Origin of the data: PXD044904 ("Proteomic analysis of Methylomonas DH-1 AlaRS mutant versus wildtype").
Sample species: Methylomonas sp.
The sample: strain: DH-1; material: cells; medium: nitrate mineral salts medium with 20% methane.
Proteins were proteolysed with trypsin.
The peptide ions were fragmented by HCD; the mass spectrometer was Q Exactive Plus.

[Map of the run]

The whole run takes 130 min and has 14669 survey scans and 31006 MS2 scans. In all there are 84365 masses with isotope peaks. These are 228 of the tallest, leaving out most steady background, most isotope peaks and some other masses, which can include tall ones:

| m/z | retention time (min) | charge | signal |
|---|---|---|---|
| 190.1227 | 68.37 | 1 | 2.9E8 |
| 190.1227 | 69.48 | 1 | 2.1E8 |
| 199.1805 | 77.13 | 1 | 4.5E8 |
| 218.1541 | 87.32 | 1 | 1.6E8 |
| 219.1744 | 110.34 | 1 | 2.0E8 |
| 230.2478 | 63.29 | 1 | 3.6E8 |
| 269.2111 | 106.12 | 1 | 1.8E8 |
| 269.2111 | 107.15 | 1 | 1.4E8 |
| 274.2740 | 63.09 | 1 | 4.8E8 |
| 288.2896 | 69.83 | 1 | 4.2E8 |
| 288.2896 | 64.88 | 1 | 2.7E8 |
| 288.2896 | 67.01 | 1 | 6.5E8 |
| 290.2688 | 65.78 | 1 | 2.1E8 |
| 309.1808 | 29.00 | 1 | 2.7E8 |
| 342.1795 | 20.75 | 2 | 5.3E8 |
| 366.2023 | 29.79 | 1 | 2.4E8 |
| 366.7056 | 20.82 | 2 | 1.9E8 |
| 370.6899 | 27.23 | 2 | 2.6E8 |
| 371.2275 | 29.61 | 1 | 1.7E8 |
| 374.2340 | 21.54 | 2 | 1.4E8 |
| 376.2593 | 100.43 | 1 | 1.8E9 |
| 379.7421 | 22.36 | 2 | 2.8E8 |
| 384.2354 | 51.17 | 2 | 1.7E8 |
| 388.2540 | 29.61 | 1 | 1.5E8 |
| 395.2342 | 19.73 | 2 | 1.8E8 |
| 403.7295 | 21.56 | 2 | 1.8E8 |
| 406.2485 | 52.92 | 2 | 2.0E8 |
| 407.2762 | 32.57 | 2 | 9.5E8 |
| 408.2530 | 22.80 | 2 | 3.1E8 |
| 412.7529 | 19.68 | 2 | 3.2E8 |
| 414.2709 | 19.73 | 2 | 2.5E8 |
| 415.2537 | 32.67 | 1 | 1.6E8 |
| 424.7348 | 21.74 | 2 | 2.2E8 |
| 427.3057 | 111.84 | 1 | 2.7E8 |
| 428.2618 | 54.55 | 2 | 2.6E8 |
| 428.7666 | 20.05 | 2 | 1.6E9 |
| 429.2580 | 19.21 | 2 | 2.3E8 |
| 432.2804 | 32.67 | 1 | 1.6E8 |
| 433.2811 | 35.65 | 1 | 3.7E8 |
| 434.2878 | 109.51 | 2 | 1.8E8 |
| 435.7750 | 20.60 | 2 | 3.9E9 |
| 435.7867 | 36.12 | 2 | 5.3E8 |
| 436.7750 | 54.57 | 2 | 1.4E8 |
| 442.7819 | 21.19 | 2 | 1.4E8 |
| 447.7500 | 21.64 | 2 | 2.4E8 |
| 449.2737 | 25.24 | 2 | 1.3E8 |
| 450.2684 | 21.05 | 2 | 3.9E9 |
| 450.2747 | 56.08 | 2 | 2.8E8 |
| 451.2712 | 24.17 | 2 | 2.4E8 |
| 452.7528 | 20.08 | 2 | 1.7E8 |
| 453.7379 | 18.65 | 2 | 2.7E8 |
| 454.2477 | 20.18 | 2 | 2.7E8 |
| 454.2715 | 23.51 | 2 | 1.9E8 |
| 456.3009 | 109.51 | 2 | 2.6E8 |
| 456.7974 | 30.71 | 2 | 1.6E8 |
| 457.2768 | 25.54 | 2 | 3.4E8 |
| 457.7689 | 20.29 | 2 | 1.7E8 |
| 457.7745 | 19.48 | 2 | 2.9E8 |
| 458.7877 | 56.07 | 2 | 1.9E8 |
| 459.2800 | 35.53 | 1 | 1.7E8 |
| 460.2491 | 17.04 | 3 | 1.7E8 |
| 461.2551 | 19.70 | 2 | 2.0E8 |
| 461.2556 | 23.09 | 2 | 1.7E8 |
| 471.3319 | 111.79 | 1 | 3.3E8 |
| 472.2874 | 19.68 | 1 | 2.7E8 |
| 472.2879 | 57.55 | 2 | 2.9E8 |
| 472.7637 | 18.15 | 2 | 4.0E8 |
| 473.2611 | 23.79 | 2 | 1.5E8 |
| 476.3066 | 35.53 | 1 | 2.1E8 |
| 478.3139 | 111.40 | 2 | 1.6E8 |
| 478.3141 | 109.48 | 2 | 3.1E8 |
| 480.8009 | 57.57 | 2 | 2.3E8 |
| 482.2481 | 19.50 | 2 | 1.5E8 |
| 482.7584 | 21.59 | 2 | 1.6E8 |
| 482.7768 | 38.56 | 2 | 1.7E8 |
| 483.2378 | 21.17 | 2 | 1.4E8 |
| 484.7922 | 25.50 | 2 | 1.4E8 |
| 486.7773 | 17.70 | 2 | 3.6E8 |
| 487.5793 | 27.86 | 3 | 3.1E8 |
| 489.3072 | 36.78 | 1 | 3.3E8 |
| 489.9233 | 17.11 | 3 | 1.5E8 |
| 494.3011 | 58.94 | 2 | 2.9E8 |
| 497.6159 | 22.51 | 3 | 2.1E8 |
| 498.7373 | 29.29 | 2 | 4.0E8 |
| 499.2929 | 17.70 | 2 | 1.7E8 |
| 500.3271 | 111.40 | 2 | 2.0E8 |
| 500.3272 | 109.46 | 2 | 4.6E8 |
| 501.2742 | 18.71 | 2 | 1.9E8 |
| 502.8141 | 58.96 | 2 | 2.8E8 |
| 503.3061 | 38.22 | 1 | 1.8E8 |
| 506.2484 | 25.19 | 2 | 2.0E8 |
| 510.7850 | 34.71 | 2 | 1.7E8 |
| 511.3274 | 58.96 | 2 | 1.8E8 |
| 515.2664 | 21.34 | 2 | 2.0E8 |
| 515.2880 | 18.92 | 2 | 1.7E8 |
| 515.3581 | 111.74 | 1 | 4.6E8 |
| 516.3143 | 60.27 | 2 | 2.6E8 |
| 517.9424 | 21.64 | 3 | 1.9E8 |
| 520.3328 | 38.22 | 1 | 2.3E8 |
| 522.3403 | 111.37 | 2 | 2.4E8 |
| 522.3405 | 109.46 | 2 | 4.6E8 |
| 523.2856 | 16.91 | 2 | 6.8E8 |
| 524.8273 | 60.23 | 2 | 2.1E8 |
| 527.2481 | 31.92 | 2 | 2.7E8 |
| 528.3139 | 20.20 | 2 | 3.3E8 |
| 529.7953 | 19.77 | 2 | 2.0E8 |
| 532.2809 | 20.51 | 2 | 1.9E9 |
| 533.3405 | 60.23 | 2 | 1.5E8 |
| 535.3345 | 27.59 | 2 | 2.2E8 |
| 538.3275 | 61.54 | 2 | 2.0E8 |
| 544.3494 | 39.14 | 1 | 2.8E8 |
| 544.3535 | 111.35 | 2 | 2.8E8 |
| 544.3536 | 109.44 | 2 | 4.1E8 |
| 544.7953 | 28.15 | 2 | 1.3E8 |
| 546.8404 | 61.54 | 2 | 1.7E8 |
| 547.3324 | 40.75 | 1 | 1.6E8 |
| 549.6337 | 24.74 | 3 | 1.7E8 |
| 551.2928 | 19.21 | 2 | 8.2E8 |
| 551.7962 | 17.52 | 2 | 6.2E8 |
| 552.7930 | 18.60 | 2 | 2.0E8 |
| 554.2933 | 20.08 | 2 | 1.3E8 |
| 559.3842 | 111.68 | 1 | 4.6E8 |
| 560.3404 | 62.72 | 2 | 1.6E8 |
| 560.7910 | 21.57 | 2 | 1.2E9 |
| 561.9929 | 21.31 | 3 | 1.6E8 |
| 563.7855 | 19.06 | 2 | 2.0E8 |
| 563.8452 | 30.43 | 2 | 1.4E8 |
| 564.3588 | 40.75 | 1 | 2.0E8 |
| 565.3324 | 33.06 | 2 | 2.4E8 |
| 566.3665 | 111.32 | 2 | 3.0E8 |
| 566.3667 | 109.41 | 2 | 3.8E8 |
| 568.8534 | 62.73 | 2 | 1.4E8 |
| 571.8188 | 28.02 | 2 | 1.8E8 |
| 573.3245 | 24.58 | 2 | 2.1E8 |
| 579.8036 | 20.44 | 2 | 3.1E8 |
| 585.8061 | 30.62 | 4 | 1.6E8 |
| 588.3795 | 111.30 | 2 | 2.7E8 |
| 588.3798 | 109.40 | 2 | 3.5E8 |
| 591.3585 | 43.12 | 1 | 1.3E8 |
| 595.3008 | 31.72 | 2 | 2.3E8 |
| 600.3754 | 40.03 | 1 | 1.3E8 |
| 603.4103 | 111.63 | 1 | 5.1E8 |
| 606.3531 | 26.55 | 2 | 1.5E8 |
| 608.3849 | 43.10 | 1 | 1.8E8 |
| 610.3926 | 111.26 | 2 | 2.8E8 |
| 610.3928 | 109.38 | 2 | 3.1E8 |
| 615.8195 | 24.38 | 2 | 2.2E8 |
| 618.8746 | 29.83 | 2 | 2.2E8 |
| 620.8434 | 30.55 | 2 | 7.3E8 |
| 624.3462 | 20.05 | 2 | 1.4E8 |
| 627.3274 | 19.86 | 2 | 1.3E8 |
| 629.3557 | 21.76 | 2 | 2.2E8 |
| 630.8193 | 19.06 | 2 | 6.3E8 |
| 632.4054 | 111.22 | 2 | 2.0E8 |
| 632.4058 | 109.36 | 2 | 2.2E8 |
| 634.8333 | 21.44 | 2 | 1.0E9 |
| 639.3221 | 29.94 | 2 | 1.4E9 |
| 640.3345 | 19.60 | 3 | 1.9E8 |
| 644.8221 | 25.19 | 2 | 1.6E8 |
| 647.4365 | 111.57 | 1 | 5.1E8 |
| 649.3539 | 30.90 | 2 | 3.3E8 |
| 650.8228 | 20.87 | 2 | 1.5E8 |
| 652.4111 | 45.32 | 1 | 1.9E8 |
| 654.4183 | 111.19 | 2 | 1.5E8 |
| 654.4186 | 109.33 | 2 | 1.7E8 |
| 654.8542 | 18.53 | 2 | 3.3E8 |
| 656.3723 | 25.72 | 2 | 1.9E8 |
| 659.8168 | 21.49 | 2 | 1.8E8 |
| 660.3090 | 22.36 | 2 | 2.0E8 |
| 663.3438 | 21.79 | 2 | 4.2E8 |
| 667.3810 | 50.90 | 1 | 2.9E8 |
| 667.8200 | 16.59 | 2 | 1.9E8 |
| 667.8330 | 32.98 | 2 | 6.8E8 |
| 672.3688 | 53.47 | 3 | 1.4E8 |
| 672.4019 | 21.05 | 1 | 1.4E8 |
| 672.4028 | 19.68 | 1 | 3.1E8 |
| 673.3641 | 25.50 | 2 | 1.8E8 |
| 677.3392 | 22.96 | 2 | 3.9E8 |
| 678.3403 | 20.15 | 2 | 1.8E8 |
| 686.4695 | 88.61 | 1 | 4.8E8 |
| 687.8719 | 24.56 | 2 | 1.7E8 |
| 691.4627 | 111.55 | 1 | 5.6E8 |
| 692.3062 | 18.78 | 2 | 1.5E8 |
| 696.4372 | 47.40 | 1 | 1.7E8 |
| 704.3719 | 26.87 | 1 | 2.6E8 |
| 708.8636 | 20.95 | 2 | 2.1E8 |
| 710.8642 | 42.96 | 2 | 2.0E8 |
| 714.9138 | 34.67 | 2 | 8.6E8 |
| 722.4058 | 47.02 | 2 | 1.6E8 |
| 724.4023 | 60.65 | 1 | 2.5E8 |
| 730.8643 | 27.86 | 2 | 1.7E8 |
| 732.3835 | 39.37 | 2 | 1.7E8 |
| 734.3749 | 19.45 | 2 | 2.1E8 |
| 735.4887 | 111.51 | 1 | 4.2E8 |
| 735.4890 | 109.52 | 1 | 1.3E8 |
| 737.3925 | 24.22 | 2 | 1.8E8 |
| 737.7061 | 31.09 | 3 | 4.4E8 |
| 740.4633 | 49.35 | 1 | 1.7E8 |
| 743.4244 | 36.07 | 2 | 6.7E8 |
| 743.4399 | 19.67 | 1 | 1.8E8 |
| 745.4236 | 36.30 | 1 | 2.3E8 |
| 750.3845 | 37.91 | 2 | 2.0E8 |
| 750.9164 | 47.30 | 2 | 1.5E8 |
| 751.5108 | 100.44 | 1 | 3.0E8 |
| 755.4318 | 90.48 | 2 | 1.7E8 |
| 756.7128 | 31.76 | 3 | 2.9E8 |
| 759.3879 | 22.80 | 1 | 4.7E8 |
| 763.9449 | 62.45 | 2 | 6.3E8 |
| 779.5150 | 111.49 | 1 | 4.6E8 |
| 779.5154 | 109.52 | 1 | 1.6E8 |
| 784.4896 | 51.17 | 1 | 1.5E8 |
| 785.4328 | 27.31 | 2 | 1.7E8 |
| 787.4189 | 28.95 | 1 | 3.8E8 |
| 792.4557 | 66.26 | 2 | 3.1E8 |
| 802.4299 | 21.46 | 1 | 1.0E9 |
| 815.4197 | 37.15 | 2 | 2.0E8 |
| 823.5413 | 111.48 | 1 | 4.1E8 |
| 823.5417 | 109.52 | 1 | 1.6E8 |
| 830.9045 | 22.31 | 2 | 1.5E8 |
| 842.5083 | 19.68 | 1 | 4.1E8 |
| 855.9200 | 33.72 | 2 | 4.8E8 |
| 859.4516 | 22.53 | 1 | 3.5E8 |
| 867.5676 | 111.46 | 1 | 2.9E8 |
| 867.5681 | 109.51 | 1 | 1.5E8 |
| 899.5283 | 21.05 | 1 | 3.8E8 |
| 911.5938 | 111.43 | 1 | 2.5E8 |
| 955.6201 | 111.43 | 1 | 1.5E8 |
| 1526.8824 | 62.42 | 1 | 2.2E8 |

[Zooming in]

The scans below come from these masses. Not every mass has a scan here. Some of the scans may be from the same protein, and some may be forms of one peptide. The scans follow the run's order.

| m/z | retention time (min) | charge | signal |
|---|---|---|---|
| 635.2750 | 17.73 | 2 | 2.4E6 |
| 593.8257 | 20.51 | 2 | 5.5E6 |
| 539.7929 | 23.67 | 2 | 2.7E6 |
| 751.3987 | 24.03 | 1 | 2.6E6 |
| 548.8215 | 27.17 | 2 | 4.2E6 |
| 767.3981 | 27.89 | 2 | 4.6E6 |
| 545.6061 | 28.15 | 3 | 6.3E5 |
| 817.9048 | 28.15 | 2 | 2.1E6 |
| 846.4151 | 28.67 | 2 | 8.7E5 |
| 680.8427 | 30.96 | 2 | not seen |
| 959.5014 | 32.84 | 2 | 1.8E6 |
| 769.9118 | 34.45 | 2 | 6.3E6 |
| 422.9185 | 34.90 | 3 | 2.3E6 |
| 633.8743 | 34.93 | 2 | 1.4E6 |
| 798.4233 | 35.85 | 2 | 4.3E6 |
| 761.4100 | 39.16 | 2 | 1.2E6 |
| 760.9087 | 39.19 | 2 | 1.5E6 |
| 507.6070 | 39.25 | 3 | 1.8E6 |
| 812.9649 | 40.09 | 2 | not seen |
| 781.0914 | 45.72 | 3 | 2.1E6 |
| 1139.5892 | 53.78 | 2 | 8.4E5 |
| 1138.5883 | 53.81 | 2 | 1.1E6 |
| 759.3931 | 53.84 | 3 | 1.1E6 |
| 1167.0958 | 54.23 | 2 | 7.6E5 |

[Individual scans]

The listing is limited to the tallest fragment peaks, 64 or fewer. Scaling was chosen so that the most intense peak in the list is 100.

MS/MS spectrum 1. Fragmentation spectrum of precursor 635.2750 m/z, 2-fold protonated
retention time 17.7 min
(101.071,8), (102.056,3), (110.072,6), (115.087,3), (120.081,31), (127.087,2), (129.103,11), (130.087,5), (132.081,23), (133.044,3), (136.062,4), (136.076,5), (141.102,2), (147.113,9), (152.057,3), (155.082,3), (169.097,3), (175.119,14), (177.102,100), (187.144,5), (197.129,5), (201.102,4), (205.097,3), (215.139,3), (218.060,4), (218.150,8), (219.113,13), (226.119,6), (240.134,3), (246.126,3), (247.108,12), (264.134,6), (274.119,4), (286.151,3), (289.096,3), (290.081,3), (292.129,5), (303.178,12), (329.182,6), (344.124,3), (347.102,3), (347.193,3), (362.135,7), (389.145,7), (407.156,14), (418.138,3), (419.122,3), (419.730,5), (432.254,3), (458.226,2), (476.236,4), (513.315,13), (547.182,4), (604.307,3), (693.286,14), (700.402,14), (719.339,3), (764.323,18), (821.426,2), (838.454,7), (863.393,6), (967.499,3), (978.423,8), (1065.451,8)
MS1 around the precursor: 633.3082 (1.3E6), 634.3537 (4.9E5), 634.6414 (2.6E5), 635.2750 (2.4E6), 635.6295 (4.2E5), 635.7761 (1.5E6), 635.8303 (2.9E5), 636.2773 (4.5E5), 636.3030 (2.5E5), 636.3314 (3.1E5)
Peptide candidates: {"[Carbamidomethyl]-FSDVAGC[Carbamidomethyl]EEAK": "fairly high"}
Protein: ATP-dependent zinc metalloprotease FtsH (ftsH, A0AA91DHS4, Methylomonas koyamae)
Annotated peaks:
102.056 E immonium
120.081 F immonium
129.103 y1-H2O
130.087 y1-NH3
133.044 C(cam) immonium
147.113 y1
177.102 a1
205.097 b1
218.060 GC[Carbamidomethyl] internal
218.150 y2
264.134 a2
274.119 b2-H2O
289.096 AGC[Carbamidomethyl] internal
290.081 C[Carbamidomethyl]E internal
292.129 b2
329.182 y3-H2O
347.102 GC[Carbamidomethyl]E internal
347.193 y3
389.145 b3-H2O
407.156 b3
418.138 AGC[Carbamidomethyl]E internal
419.122 C[Carbamidomethyl]EE internal
458.226 y4-H2O
476.236 y4
693.286 y6
764.323 y7
863.393 y8
978.423 y9
1065.451 y10

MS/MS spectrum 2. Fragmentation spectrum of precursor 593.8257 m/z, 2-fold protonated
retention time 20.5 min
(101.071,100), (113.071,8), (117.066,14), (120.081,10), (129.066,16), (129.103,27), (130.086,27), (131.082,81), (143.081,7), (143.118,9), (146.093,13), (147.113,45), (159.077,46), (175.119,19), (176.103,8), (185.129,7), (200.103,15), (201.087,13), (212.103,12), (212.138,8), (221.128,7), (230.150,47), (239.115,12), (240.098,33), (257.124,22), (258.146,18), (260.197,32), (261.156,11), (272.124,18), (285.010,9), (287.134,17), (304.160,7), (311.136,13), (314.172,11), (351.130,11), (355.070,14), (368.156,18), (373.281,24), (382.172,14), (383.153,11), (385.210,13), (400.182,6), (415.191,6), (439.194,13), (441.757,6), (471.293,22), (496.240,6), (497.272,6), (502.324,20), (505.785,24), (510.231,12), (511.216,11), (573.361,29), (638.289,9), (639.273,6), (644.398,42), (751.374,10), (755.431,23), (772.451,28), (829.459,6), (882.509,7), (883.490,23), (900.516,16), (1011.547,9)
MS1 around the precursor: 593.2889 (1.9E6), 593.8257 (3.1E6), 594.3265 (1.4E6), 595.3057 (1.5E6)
Peptide candidates: {"SAQQQAAELLK": "high"}
Protein: Lipoprotein-releasing system ATP-binding protein LolD (lolD, A0A177NE93, Methylomonas koyamae)
Annotated peaks:
101.071 Q immonium
129.103 y1-H2O
130.086 y1-NH3
131.082 a2
143.081 AA internal
147.113 y1
159.077 b2
200.103 AQ internal
201.087 AE internal
257.124 QQ internal
260.197 y2
272.124 AAE internal
287.134 b3
314.172 AEL internal
373.281 y3
385.210 AAEL internal
400.182 QAAE internal
415.191 b4
441.757 y8-H2O++
502.324 y4
505.785 y9-H2O++
573.361 y5
644.398 y6
755.431 y7-NH3
772.451 y7
882.509 y8-H2O
883.490 y8-NH3
900.516 y8
1011.547 y9-NH3

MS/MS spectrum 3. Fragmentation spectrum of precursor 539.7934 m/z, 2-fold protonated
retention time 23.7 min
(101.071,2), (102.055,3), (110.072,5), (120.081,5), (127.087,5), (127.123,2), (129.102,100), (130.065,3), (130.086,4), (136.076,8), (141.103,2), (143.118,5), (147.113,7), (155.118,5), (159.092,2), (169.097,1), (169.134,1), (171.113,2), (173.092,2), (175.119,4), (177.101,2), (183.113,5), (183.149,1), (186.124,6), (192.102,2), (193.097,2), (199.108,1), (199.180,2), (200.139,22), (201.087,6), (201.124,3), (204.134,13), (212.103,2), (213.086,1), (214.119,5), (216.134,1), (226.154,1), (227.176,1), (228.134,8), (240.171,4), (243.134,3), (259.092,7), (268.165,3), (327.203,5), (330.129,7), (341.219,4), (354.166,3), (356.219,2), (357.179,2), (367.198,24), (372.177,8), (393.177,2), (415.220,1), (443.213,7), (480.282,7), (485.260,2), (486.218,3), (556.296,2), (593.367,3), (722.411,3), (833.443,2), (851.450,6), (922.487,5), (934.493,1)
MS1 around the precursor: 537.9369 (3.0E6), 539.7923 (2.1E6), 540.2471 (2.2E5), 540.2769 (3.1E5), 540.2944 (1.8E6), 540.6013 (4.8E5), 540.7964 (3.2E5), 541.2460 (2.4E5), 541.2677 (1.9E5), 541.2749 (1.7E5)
Peptide candidates: {"[Carbamidomethyl]-VAEELIYGK": "fairly high"}
Protein: ATP-dependent zinc metalloprotease FtsH (ftsH, A0AA91DHS4, Methylomonas koyamae)
Annotated peaks:
102.055 E immonium
129.102 a1
130.086 y1-NH3
136.076 Y immonium
147.113 y1
173.092 AE-CO internal
186.124 y2-H2O
199.180 LI-CO internal
200.139 a2
201.087 AE internal
204.134 y2
227.176 LI internal
228.134 b2
243.134 EL internal
259.092 EE internal
330.129 AEE internal
354.166 EEL-H2O internal
356.219 ELI internal
357.179 b3
367.198 y3
372.177 EEL internal
443.213 AEEL internal
480.282 y4
485.260 EELI internal
486.218 b4
593.367 y5
722.411 y6
833.443 y7-H2O
851.450 y7
922.487 y8

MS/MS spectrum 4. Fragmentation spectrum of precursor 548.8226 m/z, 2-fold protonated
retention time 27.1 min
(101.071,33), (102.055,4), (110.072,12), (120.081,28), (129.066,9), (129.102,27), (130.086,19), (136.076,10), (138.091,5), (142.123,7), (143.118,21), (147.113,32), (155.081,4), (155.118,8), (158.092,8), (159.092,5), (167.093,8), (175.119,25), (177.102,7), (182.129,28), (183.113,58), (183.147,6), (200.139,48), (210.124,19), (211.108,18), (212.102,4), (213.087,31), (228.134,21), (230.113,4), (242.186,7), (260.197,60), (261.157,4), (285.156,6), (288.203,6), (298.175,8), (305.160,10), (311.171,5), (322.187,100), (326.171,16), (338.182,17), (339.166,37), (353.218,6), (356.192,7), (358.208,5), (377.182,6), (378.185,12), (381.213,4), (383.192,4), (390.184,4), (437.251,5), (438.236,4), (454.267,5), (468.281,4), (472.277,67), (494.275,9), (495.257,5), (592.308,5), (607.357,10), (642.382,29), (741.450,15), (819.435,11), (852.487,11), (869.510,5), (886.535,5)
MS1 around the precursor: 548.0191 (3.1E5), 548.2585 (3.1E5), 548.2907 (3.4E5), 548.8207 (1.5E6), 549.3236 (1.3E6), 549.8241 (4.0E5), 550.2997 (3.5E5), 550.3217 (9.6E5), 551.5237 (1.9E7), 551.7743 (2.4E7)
Peptide candidates: {"QVQVGLPDIK": "high"}
Protein: ATP-dependent zinc metalloprotease FtsH (ftsH, A0AA91DHS4, Methylomonas koyamae)
Annotated peaks:
101.071 a1
129.102 y1-H2O
130.086 y1-NH3
147.113 y1
200.139 a2
210.124 b2-H2O
211.108 b2-NH3
213.087 PD internal
228.134 b2
242.186 y2-H2O
260.197 y2
285.156 QVG internal
326.171 LPD internal
338.182 b3-H2O
339.166 b3-NH3
356.192 b3
383.192 GLPD internal
437.251 b4-H2O
438.236 b4-NH3
454.267 y4-H2O
472.277 y4
494.275 b5-H2O
495.257 b5-NH3
607.357 b6-H2O
642.382 y6
741.450 y7
819.435 b8-H2O
852.487 y8-NH3
869.510 y8

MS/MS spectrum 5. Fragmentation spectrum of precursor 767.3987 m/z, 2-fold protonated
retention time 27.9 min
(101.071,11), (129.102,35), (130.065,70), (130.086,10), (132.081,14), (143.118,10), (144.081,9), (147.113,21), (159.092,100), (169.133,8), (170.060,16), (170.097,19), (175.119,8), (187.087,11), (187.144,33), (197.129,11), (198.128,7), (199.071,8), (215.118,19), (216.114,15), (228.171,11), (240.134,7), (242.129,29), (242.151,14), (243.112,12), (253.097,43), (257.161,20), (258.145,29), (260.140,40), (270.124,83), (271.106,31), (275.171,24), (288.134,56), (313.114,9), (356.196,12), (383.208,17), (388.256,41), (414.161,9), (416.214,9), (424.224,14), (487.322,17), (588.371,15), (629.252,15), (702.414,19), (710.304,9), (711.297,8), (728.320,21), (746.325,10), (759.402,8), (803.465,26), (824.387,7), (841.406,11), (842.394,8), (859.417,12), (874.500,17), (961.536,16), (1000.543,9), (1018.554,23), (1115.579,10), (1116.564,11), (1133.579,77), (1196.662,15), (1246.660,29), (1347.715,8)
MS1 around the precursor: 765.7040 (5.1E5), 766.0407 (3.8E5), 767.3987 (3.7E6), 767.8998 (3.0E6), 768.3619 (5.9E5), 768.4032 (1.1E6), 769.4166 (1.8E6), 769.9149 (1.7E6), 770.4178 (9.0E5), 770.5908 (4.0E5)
Peptide candidates: not identified

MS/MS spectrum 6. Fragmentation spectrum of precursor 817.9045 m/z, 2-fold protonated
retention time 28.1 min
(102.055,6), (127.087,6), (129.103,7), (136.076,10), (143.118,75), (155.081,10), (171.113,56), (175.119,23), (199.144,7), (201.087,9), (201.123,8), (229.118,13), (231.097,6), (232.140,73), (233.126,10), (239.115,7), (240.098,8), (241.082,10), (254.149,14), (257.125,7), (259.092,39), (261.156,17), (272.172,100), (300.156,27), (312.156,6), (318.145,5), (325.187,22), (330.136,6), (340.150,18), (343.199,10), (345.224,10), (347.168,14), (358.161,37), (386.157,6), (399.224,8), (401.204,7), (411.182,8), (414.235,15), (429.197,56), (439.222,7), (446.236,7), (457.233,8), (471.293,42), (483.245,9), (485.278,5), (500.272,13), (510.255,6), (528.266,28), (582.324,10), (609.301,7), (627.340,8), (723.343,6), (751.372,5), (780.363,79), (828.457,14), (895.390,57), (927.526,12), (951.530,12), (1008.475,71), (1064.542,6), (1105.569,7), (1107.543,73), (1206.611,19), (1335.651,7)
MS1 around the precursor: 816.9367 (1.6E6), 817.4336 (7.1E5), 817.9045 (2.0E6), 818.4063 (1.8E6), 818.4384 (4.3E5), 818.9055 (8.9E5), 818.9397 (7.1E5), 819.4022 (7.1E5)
Peptide candidates: {"AVEEVVIDGNYVDGR": "high"}
Protein: ATP-dependent zinc metalloprotease FtsH (ftsH, A0AA91DHS4, Methylomonas koyamae)
Annotated peaks:
102.055 E immonium
136.076 Y immonium
143.118 a2
171.113 b2
175.119 y1
199.144 VV internal
201.123 VE-CO internal
229.118 VE internal
231.097 EE-CO internal
232.140 y2
241.082 EE-H2O internal
259.092 EE internal
300.156 b3
340.150 VEE-H2O internal
347.168 y3
358.161 VEE internal
401.204 a4
429.197 b4
446.236 y4
457.233 VEEV internal
500.272 a5
510.255 b5-H2O
528.266 b5
609.301 y5
627.340 b6
723.343 y6
780.363 y7
895.390 y8
1008.475 y9
1107.543 y10
1206.611 y11
1335.651 y12
Another precursor seems to contribute: STGPYSLVTQQPLGGK [z=2] - y3 261.156, y5 471.293, y8 828.457, y9 927.526

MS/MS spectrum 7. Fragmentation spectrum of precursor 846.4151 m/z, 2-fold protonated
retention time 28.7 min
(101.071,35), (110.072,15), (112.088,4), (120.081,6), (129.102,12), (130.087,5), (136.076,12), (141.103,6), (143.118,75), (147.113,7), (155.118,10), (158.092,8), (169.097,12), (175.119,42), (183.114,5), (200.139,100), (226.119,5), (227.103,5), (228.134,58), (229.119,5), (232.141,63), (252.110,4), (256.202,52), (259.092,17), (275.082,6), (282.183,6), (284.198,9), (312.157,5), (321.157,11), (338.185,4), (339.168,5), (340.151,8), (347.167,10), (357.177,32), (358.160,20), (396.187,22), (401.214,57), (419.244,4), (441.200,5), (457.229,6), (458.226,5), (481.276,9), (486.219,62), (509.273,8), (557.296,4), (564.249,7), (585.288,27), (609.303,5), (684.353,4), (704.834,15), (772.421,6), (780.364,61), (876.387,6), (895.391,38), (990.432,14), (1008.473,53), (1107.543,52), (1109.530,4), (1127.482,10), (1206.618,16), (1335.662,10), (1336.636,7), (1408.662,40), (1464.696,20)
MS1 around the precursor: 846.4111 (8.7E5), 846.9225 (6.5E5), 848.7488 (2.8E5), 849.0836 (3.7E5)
Against scan 6, the neutral mass is about 57.02 Da heavier. The peaks in common include that scan's y3, y5, y7, y8, y9, y10, y11 and y12. Moved by the same mass: that scan's b2 to 228.134, b3 to 357.177, b4 to 486.219, b5 to 585.288, b6 to 684.353.
Peptide candidates: {"[Carbamidomethyl]-AVEEVVIDGNYVDGR": "medium"}
Protein: ATP-dependent zinc metalloprotease FtsH (ftsH, A0AA91DHS4, Methylomonas koyamae), if the peptide is right
Annotated peaks:
101.071 a1
112.088 R-NH3 immonium
136.076 Y immonium
158.092 y1-NH3
175.119 y1
200.139 a2
228.134 b2
229.119 VE internal
232.141 y2
259.092 EE internal
339.168 b3-H2O
340.151 VEE-H2O internal
347.167 y3
357.177 b3
358.160 VEE internal
457.229 VEEV internal
458.226 a4
486.219 b4
557.296 a5
585.288 b5
609.303 y5
684.353 b6
780.364 y7
895.391 y8
1008.473 y9
1107.543 y10
1206.618 y11
1335.662 y12
1464.696 y13

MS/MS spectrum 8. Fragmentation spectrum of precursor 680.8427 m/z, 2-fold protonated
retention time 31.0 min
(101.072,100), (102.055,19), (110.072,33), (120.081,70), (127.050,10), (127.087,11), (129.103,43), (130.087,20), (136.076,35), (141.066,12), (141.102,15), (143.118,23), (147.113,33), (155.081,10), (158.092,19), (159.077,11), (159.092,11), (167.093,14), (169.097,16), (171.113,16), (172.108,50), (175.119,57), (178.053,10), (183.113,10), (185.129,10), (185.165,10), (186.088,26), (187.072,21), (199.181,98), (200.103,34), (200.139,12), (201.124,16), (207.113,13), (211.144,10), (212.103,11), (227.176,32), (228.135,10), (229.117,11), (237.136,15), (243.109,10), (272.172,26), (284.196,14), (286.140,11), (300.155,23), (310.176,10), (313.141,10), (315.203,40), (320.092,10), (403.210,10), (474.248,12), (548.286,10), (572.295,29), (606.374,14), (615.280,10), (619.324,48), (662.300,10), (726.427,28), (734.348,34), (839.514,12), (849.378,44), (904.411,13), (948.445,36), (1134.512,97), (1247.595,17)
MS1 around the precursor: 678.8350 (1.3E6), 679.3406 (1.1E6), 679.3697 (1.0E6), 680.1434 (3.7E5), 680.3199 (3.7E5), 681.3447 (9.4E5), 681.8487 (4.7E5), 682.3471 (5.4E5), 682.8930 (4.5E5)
Peptide candidates: {"ILGEVDDAMLER": "high"}
Protein: Pseudouridine synthase (A1507_10120, A0A177NJ88, Methylomonas koyamae)
Annotated peaks:
102.055 E immonium
158.092 y1-NH3
175.119 y1
199.181 a2
227.176 b2
284.196 b3
286.140 GEV internal
300.155 LGE internal
548.286 y4
619.324 y5
734.348 y6
849.378 y7
948.445 y8
1134.512 y10
1247.595 y11

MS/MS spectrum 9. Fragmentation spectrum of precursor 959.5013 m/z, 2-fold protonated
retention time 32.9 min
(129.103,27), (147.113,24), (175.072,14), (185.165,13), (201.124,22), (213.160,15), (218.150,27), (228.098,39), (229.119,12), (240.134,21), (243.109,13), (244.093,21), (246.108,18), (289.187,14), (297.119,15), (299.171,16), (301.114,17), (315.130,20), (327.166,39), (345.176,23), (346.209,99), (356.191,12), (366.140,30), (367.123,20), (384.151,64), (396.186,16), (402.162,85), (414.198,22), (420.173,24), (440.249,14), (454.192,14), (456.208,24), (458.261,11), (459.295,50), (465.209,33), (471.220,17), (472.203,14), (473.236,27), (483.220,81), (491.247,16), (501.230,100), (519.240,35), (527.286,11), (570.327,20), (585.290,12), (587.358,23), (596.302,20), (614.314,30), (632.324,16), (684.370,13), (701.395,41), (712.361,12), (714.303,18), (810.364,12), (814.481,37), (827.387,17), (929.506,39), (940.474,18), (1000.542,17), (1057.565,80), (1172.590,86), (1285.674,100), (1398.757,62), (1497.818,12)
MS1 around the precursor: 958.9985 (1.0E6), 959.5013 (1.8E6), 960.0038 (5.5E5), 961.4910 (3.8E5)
Peptide candidates: {"SSSGTVILDGADLNQIGAAK at M+1": "high"}
Protein: Lipoprotein-releasing system ATP-binding protein LolD (lolD, A0A177NE93, Methylomonas koyamae)
Annotated peaks:
129.103 y1-H2O
147.113 y1
175.072 b2
185.165 VI-CO internal
201.124 y2-NH3
213.160 VI internal
218.150 y2
228.098 SGT-H2O internal
229.119 LD internal
243.109 NQ internal
244.093 b3-H2O
246.108 SGT internal
289.187 y3
299.171 QIG internal
301.114 b4-H2O
345.176 SGTV internal
346.209 y4
356.191 LNQ internal
402.162 b5-H2O
414.198 ADLN internal
420.173 b5
459.295 y5
471.220 DLNQ internal
491.247 a6
501.230 b6-H2O
519.240 b6
570.327 y6-NH3
614.314 b7-H2O
632.324 b7
684.370 y7-NH3
701.395 y7
814.481 y8
929.506 y9
1000.542 y10
1057.565 y11
1172.590 y12
1285.674 y13
1398.757 y14
1497.818 y15

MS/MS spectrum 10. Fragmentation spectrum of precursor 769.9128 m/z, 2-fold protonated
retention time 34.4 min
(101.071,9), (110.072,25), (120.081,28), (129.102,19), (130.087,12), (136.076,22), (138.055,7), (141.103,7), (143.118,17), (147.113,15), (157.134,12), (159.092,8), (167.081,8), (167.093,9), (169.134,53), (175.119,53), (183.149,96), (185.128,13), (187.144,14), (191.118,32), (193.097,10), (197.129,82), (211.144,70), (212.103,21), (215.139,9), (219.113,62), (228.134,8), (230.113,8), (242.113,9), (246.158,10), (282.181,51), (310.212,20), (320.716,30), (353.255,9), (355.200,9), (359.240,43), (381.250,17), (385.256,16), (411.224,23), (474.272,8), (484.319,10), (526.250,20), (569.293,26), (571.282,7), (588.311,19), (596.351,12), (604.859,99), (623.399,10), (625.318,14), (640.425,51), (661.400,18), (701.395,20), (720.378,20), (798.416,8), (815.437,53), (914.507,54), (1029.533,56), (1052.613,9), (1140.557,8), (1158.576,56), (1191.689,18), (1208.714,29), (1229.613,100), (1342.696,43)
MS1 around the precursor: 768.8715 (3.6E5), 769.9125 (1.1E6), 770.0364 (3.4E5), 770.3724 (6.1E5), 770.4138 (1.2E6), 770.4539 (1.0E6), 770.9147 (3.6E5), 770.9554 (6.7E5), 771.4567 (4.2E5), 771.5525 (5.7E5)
Peptide candidates: {"VPLAEDVNLNDLAR": "low", "VPLAEDVNINDLAR": "low"}
Protein: ATP-dependent zinc metalloprotease FtsH (ftsH, A0AA91DHS4, Methylomonas koyamae)
Annotated peaks, assuming the first:
157.134 LA-CO internal
169.134 a2
175.119 y1
183.149 PL-CO internal
185.128 LA internal
197.129 b2
211.144 PL internal
228.134 NL internal
246.158 y2
282.181 PLA internal
310.212 b3
353.255 a4
359.240 y3
381.250 b4
411.224 PLAE internal
474.272 y4
526.250 PLAED internal
571.282 y5-NH3
588.311 y5
625.318 b6
701.395 y6
720.378 y13++
798.416 y7-NH3
815.437 y7
914.507 y8
1029.533 y9
1140.557 y10-H2O
1158.576 y10
1229.613 y11
1342.696 y12

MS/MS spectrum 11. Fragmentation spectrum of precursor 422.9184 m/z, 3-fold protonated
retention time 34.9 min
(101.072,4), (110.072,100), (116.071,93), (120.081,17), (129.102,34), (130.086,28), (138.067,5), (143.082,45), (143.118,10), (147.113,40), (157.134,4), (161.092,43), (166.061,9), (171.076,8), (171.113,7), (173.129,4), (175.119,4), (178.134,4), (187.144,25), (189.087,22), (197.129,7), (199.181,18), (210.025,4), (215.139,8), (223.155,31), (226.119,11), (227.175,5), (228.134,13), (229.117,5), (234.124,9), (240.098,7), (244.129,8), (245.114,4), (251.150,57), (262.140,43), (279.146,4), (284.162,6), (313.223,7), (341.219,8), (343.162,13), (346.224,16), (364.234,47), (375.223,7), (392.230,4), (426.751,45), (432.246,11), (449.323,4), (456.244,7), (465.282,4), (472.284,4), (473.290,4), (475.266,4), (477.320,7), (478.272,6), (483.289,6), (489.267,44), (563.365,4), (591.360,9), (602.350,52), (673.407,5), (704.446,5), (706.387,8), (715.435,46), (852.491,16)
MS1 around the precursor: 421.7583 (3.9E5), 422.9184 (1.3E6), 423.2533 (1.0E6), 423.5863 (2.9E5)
Peptide candidates: {"STLLHLLGGLDK": "high"}
Protein: Lipoprotein-releasing system ATP-binding protein LolD (lolD, A0A177NE93, Methylomonas koyamae)
Annotated peaks:
110.072 H immonium
129.102 y1-H2O
130.086 y1-NH3
143.118 LG-CO internal
147.113 y1
161.092 a2
171.076 b2-H2O
171.113 LG internal
187.144 TL-CO internal
189.087 b2
197.129 TL-H2O internal
199.181 LL-CO internal
215.139 TL internal
223.155 LH-CO internal
227.175 LL internal
228.134 LGG internal
229.117 LD internal
244.129 y2-H2O
245.114 y2-NH3
251.150 LH internal
262.140 y2
284.162 b3-H2O
341.219 LLGG internal
343.162 GGLD internal
364.234 LLH internal
375.223 y3
426.751 y8++
432.246 y4
465.282 TLLH internal
477.320 LLHL internal
483.289 y9++
489.267 y5
602.350 y6
715.435 y7
852.491 y8

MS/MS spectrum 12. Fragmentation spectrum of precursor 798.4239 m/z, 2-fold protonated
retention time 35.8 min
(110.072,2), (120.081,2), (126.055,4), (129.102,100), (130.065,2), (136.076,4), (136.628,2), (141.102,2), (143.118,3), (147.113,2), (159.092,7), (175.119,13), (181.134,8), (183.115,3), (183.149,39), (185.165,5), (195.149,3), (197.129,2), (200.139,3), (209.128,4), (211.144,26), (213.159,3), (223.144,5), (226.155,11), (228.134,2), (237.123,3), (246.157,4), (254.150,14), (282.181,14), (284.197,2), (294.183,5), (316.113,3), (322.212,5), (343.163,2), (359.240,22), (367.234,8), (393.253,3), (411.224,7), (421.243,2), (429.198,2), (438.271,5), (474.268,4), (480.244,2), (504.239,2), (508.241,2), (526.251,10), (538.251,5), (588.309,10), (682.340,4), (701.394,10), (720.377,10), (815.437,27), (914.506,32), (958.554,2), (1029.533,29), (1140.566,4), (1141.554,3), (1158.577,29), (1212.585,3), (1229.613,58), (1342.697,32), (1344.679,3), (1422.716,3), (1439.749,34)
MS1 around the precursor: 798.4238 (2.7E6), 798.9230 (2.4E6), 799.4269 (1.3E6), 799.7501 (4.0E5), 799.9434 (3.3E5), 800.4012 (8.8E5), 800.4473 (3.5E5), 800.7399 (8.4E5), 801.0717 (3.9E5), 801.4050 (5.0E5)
Peptide candidates: {"[Carbamidomethyl]-VPLAEDVNLNDLAR": "low", "[Carbamidomethyl]-VPLAEDVNINDLAR": "very low"}
Protein: ATP-dependent zinc metalloprotease FtsH (ftsH, A0AA91DHS4, Methylomonas koyamae)
Annotated peaks, assuming the first:
129.102 a1
175.119 y1
183.149 PL-CO internal
200.139 NL-CO internal
211.144 PL internal
226.155 a2
228.134 NL internal
246.157 y2
254.150 b2
282.181 PLA internal
316.113 AED internal
343.163 LND internal
359.240 y3
367.234 b3
411.224 PLAE internal
429.198 LAED internal
438.271 b4
474.268 y4
526.251 PLAED internal
588.309 y5
682.340 b6
701.394 y6
720.377 y13++
815.437 y7
914.506 y8
1029.533 y9
1140.566 y10-H2O
1141.554 y10-NH3
1158.577 y10
1212.585 y11-NH3
1229.613 y11
1342.697 y12
1422.716 y13-NH3
1439.749 y13

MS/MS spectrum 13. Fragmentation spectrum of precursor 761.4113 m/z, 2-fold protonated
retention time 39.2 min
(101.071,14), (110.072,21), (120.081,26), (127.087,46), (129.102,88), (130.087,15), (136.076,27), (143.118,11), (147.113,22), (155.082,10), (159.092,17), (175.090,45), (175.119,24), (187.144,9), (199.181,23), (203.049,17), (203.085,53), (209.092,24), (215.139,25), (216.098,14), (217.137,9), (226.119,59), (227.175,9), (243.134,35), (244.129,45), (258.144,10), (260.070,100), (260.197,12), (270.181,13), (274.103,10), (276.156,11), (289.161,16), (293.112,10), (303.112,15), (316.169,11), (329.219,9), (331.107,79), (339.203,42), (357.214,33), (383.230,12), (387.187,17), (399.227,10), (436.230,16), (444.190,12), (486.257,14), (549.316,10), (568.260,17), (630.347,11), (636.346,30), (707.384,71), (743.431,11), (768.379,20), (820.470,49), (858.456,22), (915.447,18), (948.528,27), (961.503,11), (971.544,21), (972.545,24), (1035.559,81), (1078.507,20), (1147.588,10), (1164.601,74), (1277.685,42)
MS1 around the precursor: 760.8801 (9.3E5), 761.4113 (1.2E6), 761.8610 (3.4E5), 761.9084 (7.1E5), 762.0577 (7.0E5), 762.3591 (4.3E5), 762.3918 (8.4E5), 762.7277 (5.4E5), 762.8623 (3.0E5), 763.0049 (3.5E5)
Peptide candidates: {"DKLESQIASLFGGR at M+1": "high"}
Protein: ATP-dependent zinc metalloprotease FtsH (ftsH, A0AA91DHS4, Methylomonas koyamae)
Annotated peaks:
101.071 Q immonium
120.081 F immonium
175.119 y1
215.139 LE-CO internal
216.098 SQ internal
226.119 b2-H2O
243.134 LE internal
244.129 b2
289.161 y3
329.219 a3
339.203 b3-H2O
357.214 b3
436.230 y4
486.257 b4
549.316 y5
630.347 y12-H2O++
636.346 y6
707.384 y7
820.470 y8
948.528 y9
1035.559 y10
1164.601 y11
1277.685 y12

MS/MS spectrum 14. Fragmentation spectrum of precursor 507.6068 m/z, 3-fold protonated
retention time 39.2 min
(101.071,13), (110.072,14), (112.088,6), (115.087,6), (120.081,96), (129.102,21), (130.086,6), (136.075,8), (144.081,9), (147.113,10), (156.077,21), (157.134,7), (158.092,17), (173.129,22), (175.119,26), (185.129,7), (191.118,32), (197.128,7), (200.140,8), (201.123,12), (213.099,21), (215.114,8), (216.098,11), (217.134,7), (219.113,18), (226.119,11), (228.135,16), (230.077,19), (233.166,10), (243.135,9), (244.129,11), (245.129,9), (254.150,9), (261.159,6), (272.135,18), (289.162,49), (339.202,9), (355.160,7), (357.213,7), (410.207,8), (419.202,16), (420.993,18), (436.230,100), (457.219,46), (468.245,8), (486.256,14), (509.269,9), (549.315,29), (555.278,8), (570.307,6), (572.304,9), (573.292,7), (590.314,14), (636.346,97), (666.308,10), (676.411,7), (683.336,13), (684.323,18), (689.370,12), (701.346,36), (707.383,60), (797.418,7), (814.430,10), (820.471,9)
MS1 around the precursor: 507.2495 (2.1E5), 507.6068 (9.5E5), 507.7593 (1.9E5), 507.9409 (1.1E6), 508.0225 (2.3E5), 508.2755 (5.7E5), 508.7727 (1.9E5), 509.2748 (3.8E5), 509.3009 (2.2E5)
Peptide candidates: {"DKLESQIASLFGGR": "high"}
Protein: ATP-dependent zinc metalloprotease FtsH (ftsH, A0AA91DHS4, Methylomonas koyamae)
Annotated peaks:
101.071 Q immonium
112.088 R-NH3 immonium
120.081 F immonium
157.134 IA-CO internal
158.092 y1-NH3
173.129 SL-CO internal
175.119 y1
185.129 IA internal
201.123 SL internal
215.114 y2-NH3
216.098 SQ internal
226.119 b2-H2O
233.166 LF-CO internal
243.135 LE internal
244.129 b2
261.159 LF internal
272.135 y3-NH3
289.162 y3
339.202 b3-H2O
357.213 b3
419.202 y4-NH3
436.230 y4
468.245 b4-H2O
486.256 b4
549.315 y5
555.278 b5-H2O
573.292 b5
636.346 y6
683.336 b6-H2O
684.323 b6-NH3
689.370 y7-H2O
701.346 b6
707.383 y7
814.430 b7
820.471 y8

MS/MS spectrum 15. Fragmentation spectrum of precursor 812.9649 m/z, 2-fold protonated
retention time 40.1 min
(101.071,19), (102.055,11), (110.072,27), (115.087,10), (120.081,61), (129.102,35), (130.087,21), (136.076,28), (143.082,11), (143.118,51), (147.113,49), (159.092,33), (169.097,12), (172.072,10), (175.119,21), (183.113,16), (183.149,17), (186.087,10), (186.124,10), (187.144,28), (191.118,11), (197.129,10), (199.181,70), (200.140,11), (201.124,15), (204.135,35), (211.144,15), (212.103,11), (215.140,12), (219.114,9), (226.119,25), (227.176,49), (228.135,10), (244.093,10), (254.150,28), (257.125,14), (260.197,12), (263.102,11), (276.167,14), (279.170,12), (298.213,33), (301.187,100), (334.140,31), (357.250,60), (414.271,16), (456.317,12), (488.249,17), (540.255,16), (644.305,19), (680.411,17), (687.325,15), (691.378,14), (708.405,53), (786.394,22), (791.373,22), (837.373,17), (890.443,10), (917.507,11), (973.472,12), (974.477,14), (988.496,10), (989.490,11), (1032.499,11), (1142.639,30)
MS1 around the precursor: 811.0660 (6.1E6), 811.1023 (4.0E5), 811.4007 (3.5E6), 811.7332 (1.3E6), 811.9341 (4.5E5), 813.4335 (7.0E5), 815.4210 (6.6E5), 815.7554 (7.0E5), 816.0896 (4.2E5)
Peptide candidates: {"LIAANPQWQFVPLK": "high"}
Protein: Uncharacterized protein (A1356_20595, A0A291IEU1, Methylomonas koyamae)
Annotated peaks:
101.071 Q immonium
120.081 F immonium
129.102 y1-H2O
130.087 y1-NH3
147.113 y1
159.092 W immonium
199.181 a2
227.176 b2
257.125 AAN internal
260.197 y2
298.213 b3
357.250 y3
456.317 y4
540.255 PQWQ internal
680.411 a7
687.325 PQWQF internal
691.378 b7-NH3
708.405 b7
786.394 PQWQFV internal
1142.639 y9

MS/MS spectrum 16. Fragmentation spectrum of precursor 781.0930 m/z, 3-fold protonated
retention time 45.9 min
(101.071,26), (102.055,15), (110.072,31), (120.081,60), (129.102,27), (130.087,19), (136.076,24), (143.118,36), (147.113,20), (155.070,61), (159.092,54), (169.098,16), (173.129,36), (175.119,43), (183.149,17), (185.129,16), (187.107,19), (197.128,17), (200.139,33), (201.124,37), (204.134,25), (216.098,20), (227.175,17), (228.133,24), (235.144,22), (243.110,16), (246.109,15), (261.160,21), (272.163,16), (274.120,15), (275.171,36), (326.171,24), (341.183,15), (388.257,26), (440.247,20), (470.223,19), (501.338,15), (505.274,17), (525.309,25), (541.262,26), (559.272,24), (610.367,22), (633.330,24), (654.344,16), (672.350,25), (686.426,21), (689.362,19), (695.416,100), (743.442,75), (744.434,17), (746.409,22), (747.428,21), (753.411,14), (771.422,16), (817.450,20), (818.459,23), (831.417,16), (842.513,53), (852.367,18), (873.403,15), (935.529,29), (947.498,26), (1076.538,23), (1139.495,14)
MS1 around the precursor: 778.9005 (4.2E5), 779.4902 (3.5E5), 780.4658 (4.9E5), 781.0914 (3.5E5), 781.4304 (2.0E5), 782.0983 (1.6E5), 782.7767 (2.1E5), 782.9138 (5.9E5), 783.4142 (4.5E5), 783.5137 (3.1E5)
Peptide candidates: no confident match

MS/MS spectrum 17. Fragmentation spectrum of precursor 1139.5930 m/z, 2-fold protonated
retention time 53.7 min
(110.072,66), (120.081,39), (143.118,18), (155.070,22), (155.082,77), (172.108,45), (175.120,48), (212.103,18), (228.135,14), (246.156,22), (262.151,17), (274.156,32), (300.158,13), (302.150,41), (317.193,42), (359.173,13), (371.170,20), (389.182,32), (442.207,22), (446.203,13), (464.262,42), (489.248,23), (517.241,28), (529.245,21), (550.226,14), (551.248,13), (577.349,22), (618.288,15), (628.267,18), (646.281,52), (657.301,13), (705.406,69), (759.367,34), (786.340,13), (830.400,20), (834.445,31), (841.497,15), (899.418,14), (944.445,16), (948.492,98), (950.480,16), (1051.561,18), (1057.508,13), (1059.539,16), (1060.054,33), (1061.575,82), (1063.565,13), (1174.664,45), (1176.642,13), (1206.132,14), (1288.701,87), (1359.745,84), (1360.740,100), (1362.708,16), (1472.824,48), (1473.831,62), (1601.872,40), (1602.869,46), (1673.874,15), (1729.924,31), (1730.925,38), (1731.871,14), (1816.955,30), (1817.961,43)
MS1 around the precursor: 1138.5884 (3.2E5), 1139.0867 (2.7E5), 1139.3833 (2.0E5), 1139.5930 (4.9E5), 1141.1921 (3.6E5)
Peptide candidates: {"GTPGFSGAELANLINEGALFAAR at M+2": "high"}
Protein: ATP-dependent zinc metalloprotease FtsH (ftsH, A0AA91DHS4, Methylomonas koyamae)
Annotated peaks:
120.081 F immonium
155.082 PG internal
175.120 y1
228.135 a3
246.156 y2
302.150 PGF internal
317.193 y3
389.182 PGFS internal
442.207 b5-H2O
446.203 PGFSG internal
464.262 y4
517.241 PGFSGA internal
529.245 b6-H2O
577.349 y5
657.301 b8-H2O
705.406 y7
786.340 b9-H2O
834.445 y8
899.418 b10-H2O
948.492 y9
1061.575 y10
1174.664 y11
1288.701 y12
1359.745 y13
1360.740 y13 iso1
1472.824 y14
1473.831 y14 iso1
1601.872 y15
1602.869 y15 iso1
1729.924 y17
1730.925 y17 iso1
1816.955 y18
1817.961 y18 iso1

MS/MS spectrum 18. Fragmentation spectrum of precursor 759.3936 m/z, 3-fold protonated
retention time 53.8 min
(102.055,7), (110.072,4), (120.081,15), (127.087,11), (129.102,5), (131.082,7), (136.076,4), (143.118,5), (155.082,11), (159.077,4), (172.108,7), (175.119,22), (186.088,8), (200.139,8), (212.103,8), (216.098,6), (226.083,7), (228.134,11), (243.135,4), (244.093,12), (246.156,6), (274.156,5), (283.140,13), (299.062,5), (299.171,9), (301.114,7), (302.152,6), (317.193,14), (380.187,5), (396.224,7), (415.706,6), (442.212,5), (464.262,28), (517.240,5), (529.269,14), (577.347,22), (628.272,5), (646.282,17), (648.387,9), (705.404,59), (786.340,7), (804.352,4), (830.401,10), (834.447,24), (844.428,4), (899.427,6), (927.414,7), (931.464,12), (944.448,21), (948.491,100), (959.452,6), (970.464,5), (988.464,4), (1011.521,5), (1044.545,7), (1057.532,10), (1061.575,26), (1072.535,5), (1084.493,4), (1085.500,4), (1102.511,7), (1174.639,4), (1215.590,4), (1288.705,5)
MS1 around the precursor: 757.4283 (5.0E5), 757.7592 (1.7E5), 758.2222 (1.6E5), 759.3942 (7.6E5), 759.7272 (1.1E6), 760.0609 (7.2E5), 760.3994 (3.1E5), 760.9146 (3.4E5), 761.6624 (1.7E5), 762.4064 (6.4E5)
Peptide candidates: {"GTPGFSGAELANLINEGALFAAR": "high"}
Protein: ATP-dependent zinc metalloprotease FtsH (ftsH, A0AA91DHS4, Methylomonas koyamae)
Annotated peaks:
102.055 E immonium
120.081 F immonium
127.087 PG-CO internal
131.082 a2
155.082 PG internal
159.077 b2
175.119 y1
186.088 AN internal
216.098 SGA internal
226.083 NE-H2O internal
228.134 a3
243.135 EL internal
244.093 NE internal
246.156 y2
299.171 LAN internal
301.114 NEG internal
302.152 PGF internal
317.193 y3
442.212 b5-H2O
464.262 y4
517.240 PGFSGA internal
577.347 y5
648.387 y6
705.404 y7
786.340 b9-H2O
804.352 b9
834.447 y8
899.427 b10-H2O
931.464 y9-NH3
948.491 y9
970.464 b11-H2O
1044.545 y10-NH3
1061.575 y10
1085.500 b12-NH3
1102.511 b12
1215.590 b13
1288.705 y12

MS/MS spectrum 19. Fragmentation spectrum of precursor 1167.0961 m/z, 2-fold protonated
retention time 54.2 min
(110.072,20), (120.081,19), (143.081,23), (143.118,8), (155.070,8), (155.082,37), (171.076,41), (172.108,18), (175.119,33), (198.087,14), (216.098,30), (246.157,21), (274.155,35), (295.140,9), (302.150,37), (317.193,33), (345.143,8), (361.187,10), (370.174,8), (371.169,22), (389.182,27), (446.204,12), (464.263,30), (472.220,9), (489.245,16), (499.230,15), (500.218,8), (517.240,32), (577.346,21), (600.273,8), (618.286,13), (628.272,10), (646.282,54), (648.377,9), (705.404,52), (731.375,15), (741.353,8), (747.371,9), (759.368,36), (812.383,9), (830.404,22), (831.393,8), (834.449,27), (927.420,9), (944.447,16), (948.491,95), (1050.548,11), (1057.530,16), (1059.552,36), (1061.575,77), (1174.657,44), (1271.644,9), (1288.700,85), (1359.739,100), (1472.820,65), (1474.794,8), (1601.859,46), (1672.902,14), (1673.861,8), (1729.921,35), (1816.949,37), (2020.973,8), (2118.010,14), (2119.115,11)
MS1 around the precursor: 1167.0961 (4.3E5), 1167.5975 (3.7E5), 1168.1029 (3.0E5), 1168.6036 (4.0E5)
Against scan 18, the neutral mass is about 57.02 Da heavier. Shared peaks include scan 18's y4, y5, y6, y7, y8, y9, y10 and y12. Moved by the same mass: scan 18's b2 to 216.098.
Peptide candidates: {"[Carbamidomethyl]-GTPGFSGAELANLINEGALFAAR": "low"}
Protein: ATP-dependent zinc metalloprotease FtsH (ftsH, A0AA91DHS4, Methylomonas koyamae), if the peptide is right
Annotated peaks:
120.081 F immonium
143.081 AA internal
155.082 PG internal
175.119 y1
198.087 b2-H2O
216.098 b2
246.157 y2
295.140 b3-H2O
302.150 PGF internal
317.193 y3
345.143 SGAE internal
370.174 b4
389.182 PGFS internal
446.204 PGFSG internal
464.263 y4
489.245 a5
499.230 b5-H2O
517.240 b5
577.346 y5
648.377 y6
705.404 y7
834.449 y8
948.491 y9
1050.548 y21-H2O++
1059.552 y21++
1061.575 y10
1174.657 y11
1288.700 y12
1359.739 y13
1472.820 y14
1601.859 y15
1672.902 y16
1729.921 y17
1816.949 y18

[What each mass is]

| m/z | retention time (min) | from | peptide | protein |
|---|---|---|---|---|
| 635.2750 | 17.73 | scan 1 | [Carbamidomethyl]-FSDVAGC[Carbamidomethyl]EEAK | ftsH |
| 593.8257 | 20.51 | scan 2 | SAQQQAAELLK | lolD |
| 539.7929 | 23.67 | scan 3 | [Carbamidomethyl]-VAEELIYGK | ftsH |
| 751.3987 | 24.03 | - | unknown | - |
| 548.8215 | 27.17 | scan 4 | QVQVGLPDIK | ftsH |
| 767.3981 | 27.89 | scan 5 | unknown | - |
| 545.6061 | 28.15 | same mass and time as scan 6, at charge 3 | AVEEVVIDGNYVDGR | ftsH |
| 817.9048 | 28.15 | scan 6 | AVEEVVIDGNYVDGR | ftsH |
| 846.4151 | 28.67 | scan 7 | [Carbamidomethyl]-AVEEVVIDGNYVDGR (uncertain) | ftsH, if the peptide is right |
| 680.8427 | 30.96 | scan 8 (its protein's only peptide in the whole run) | ILGEVDDAMLER | Pseudouridine synthase (A0A177NJ88) (rests on one peptide) |
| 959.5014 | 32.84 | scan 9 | SSSGTVILDGADLNQIGAAK at M+1 | lolD |
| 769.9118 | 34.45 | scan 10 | VPLAEDVNLNDLAR (I or L uncertain) | ftsH |
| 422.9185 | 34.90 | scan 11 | STLLHLLGGLDK | lolD |
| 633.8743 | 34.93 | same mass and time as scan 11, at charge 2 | STLLHLLGGLDK | lolD |
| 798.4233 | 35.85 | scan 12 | [Carbamidomethyl]-VPLAEDVNLNDLAR (I or L uncertain) | ftsH |
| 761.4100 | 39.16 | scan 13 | DKLESQIASLFGGR at M+1 | ftsH |
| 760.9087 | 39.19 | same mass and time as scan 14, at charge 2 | DKLESQIASLFGGR | ftsH |
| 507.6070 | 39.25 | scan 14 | DKLESQIASLFGGR | ftsH |
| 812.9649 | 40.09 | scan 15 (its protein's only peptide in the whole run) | LIAANPQWQFVPLK | Uncharacterized protein (A0A291IEU1) (rests on one peptide) |
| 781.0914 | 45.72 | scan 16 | unknown | - |
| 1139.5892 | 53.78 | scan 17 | GTPGFSGAELANLINEGALFAAR at M+2 | ftsH |
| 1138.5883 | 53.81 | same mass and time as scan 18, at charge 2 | GTPGFSGAELANLINEGALFAAR | ftsH |
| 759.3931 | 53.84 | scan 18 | GTPGFSGAELANLINEGALFAAR | ftsH |
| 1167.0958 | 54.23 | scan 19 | [Carbamidomethyl]-GTPGFSGAELANLINEGALFAAR (uncertain) | ftsH, if the peptide is right |

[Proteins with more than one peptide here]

- Scans 1, 3, 4, 6, 10, 12, 13, 14, 17 and 18: 7 peptides of ATP-dependent zinc metalloprotease FtsH (ftsH, A0AA91DHS4, Methylomonas koyamae). These scans cover residues 48-62, 155-165, 321-330, 343-379 and 465-487 of its 635 residues. Scans 7 and 19 may belong here too.
- Scans 2, 9 and 11: 3 peptides of Lipoprotein-releasing system ATP-binding protein LolD (lolD, A0A177NE93, Methylomonas koyamae). These scans cover residues 50-81 and 122-132 of its 232 residues.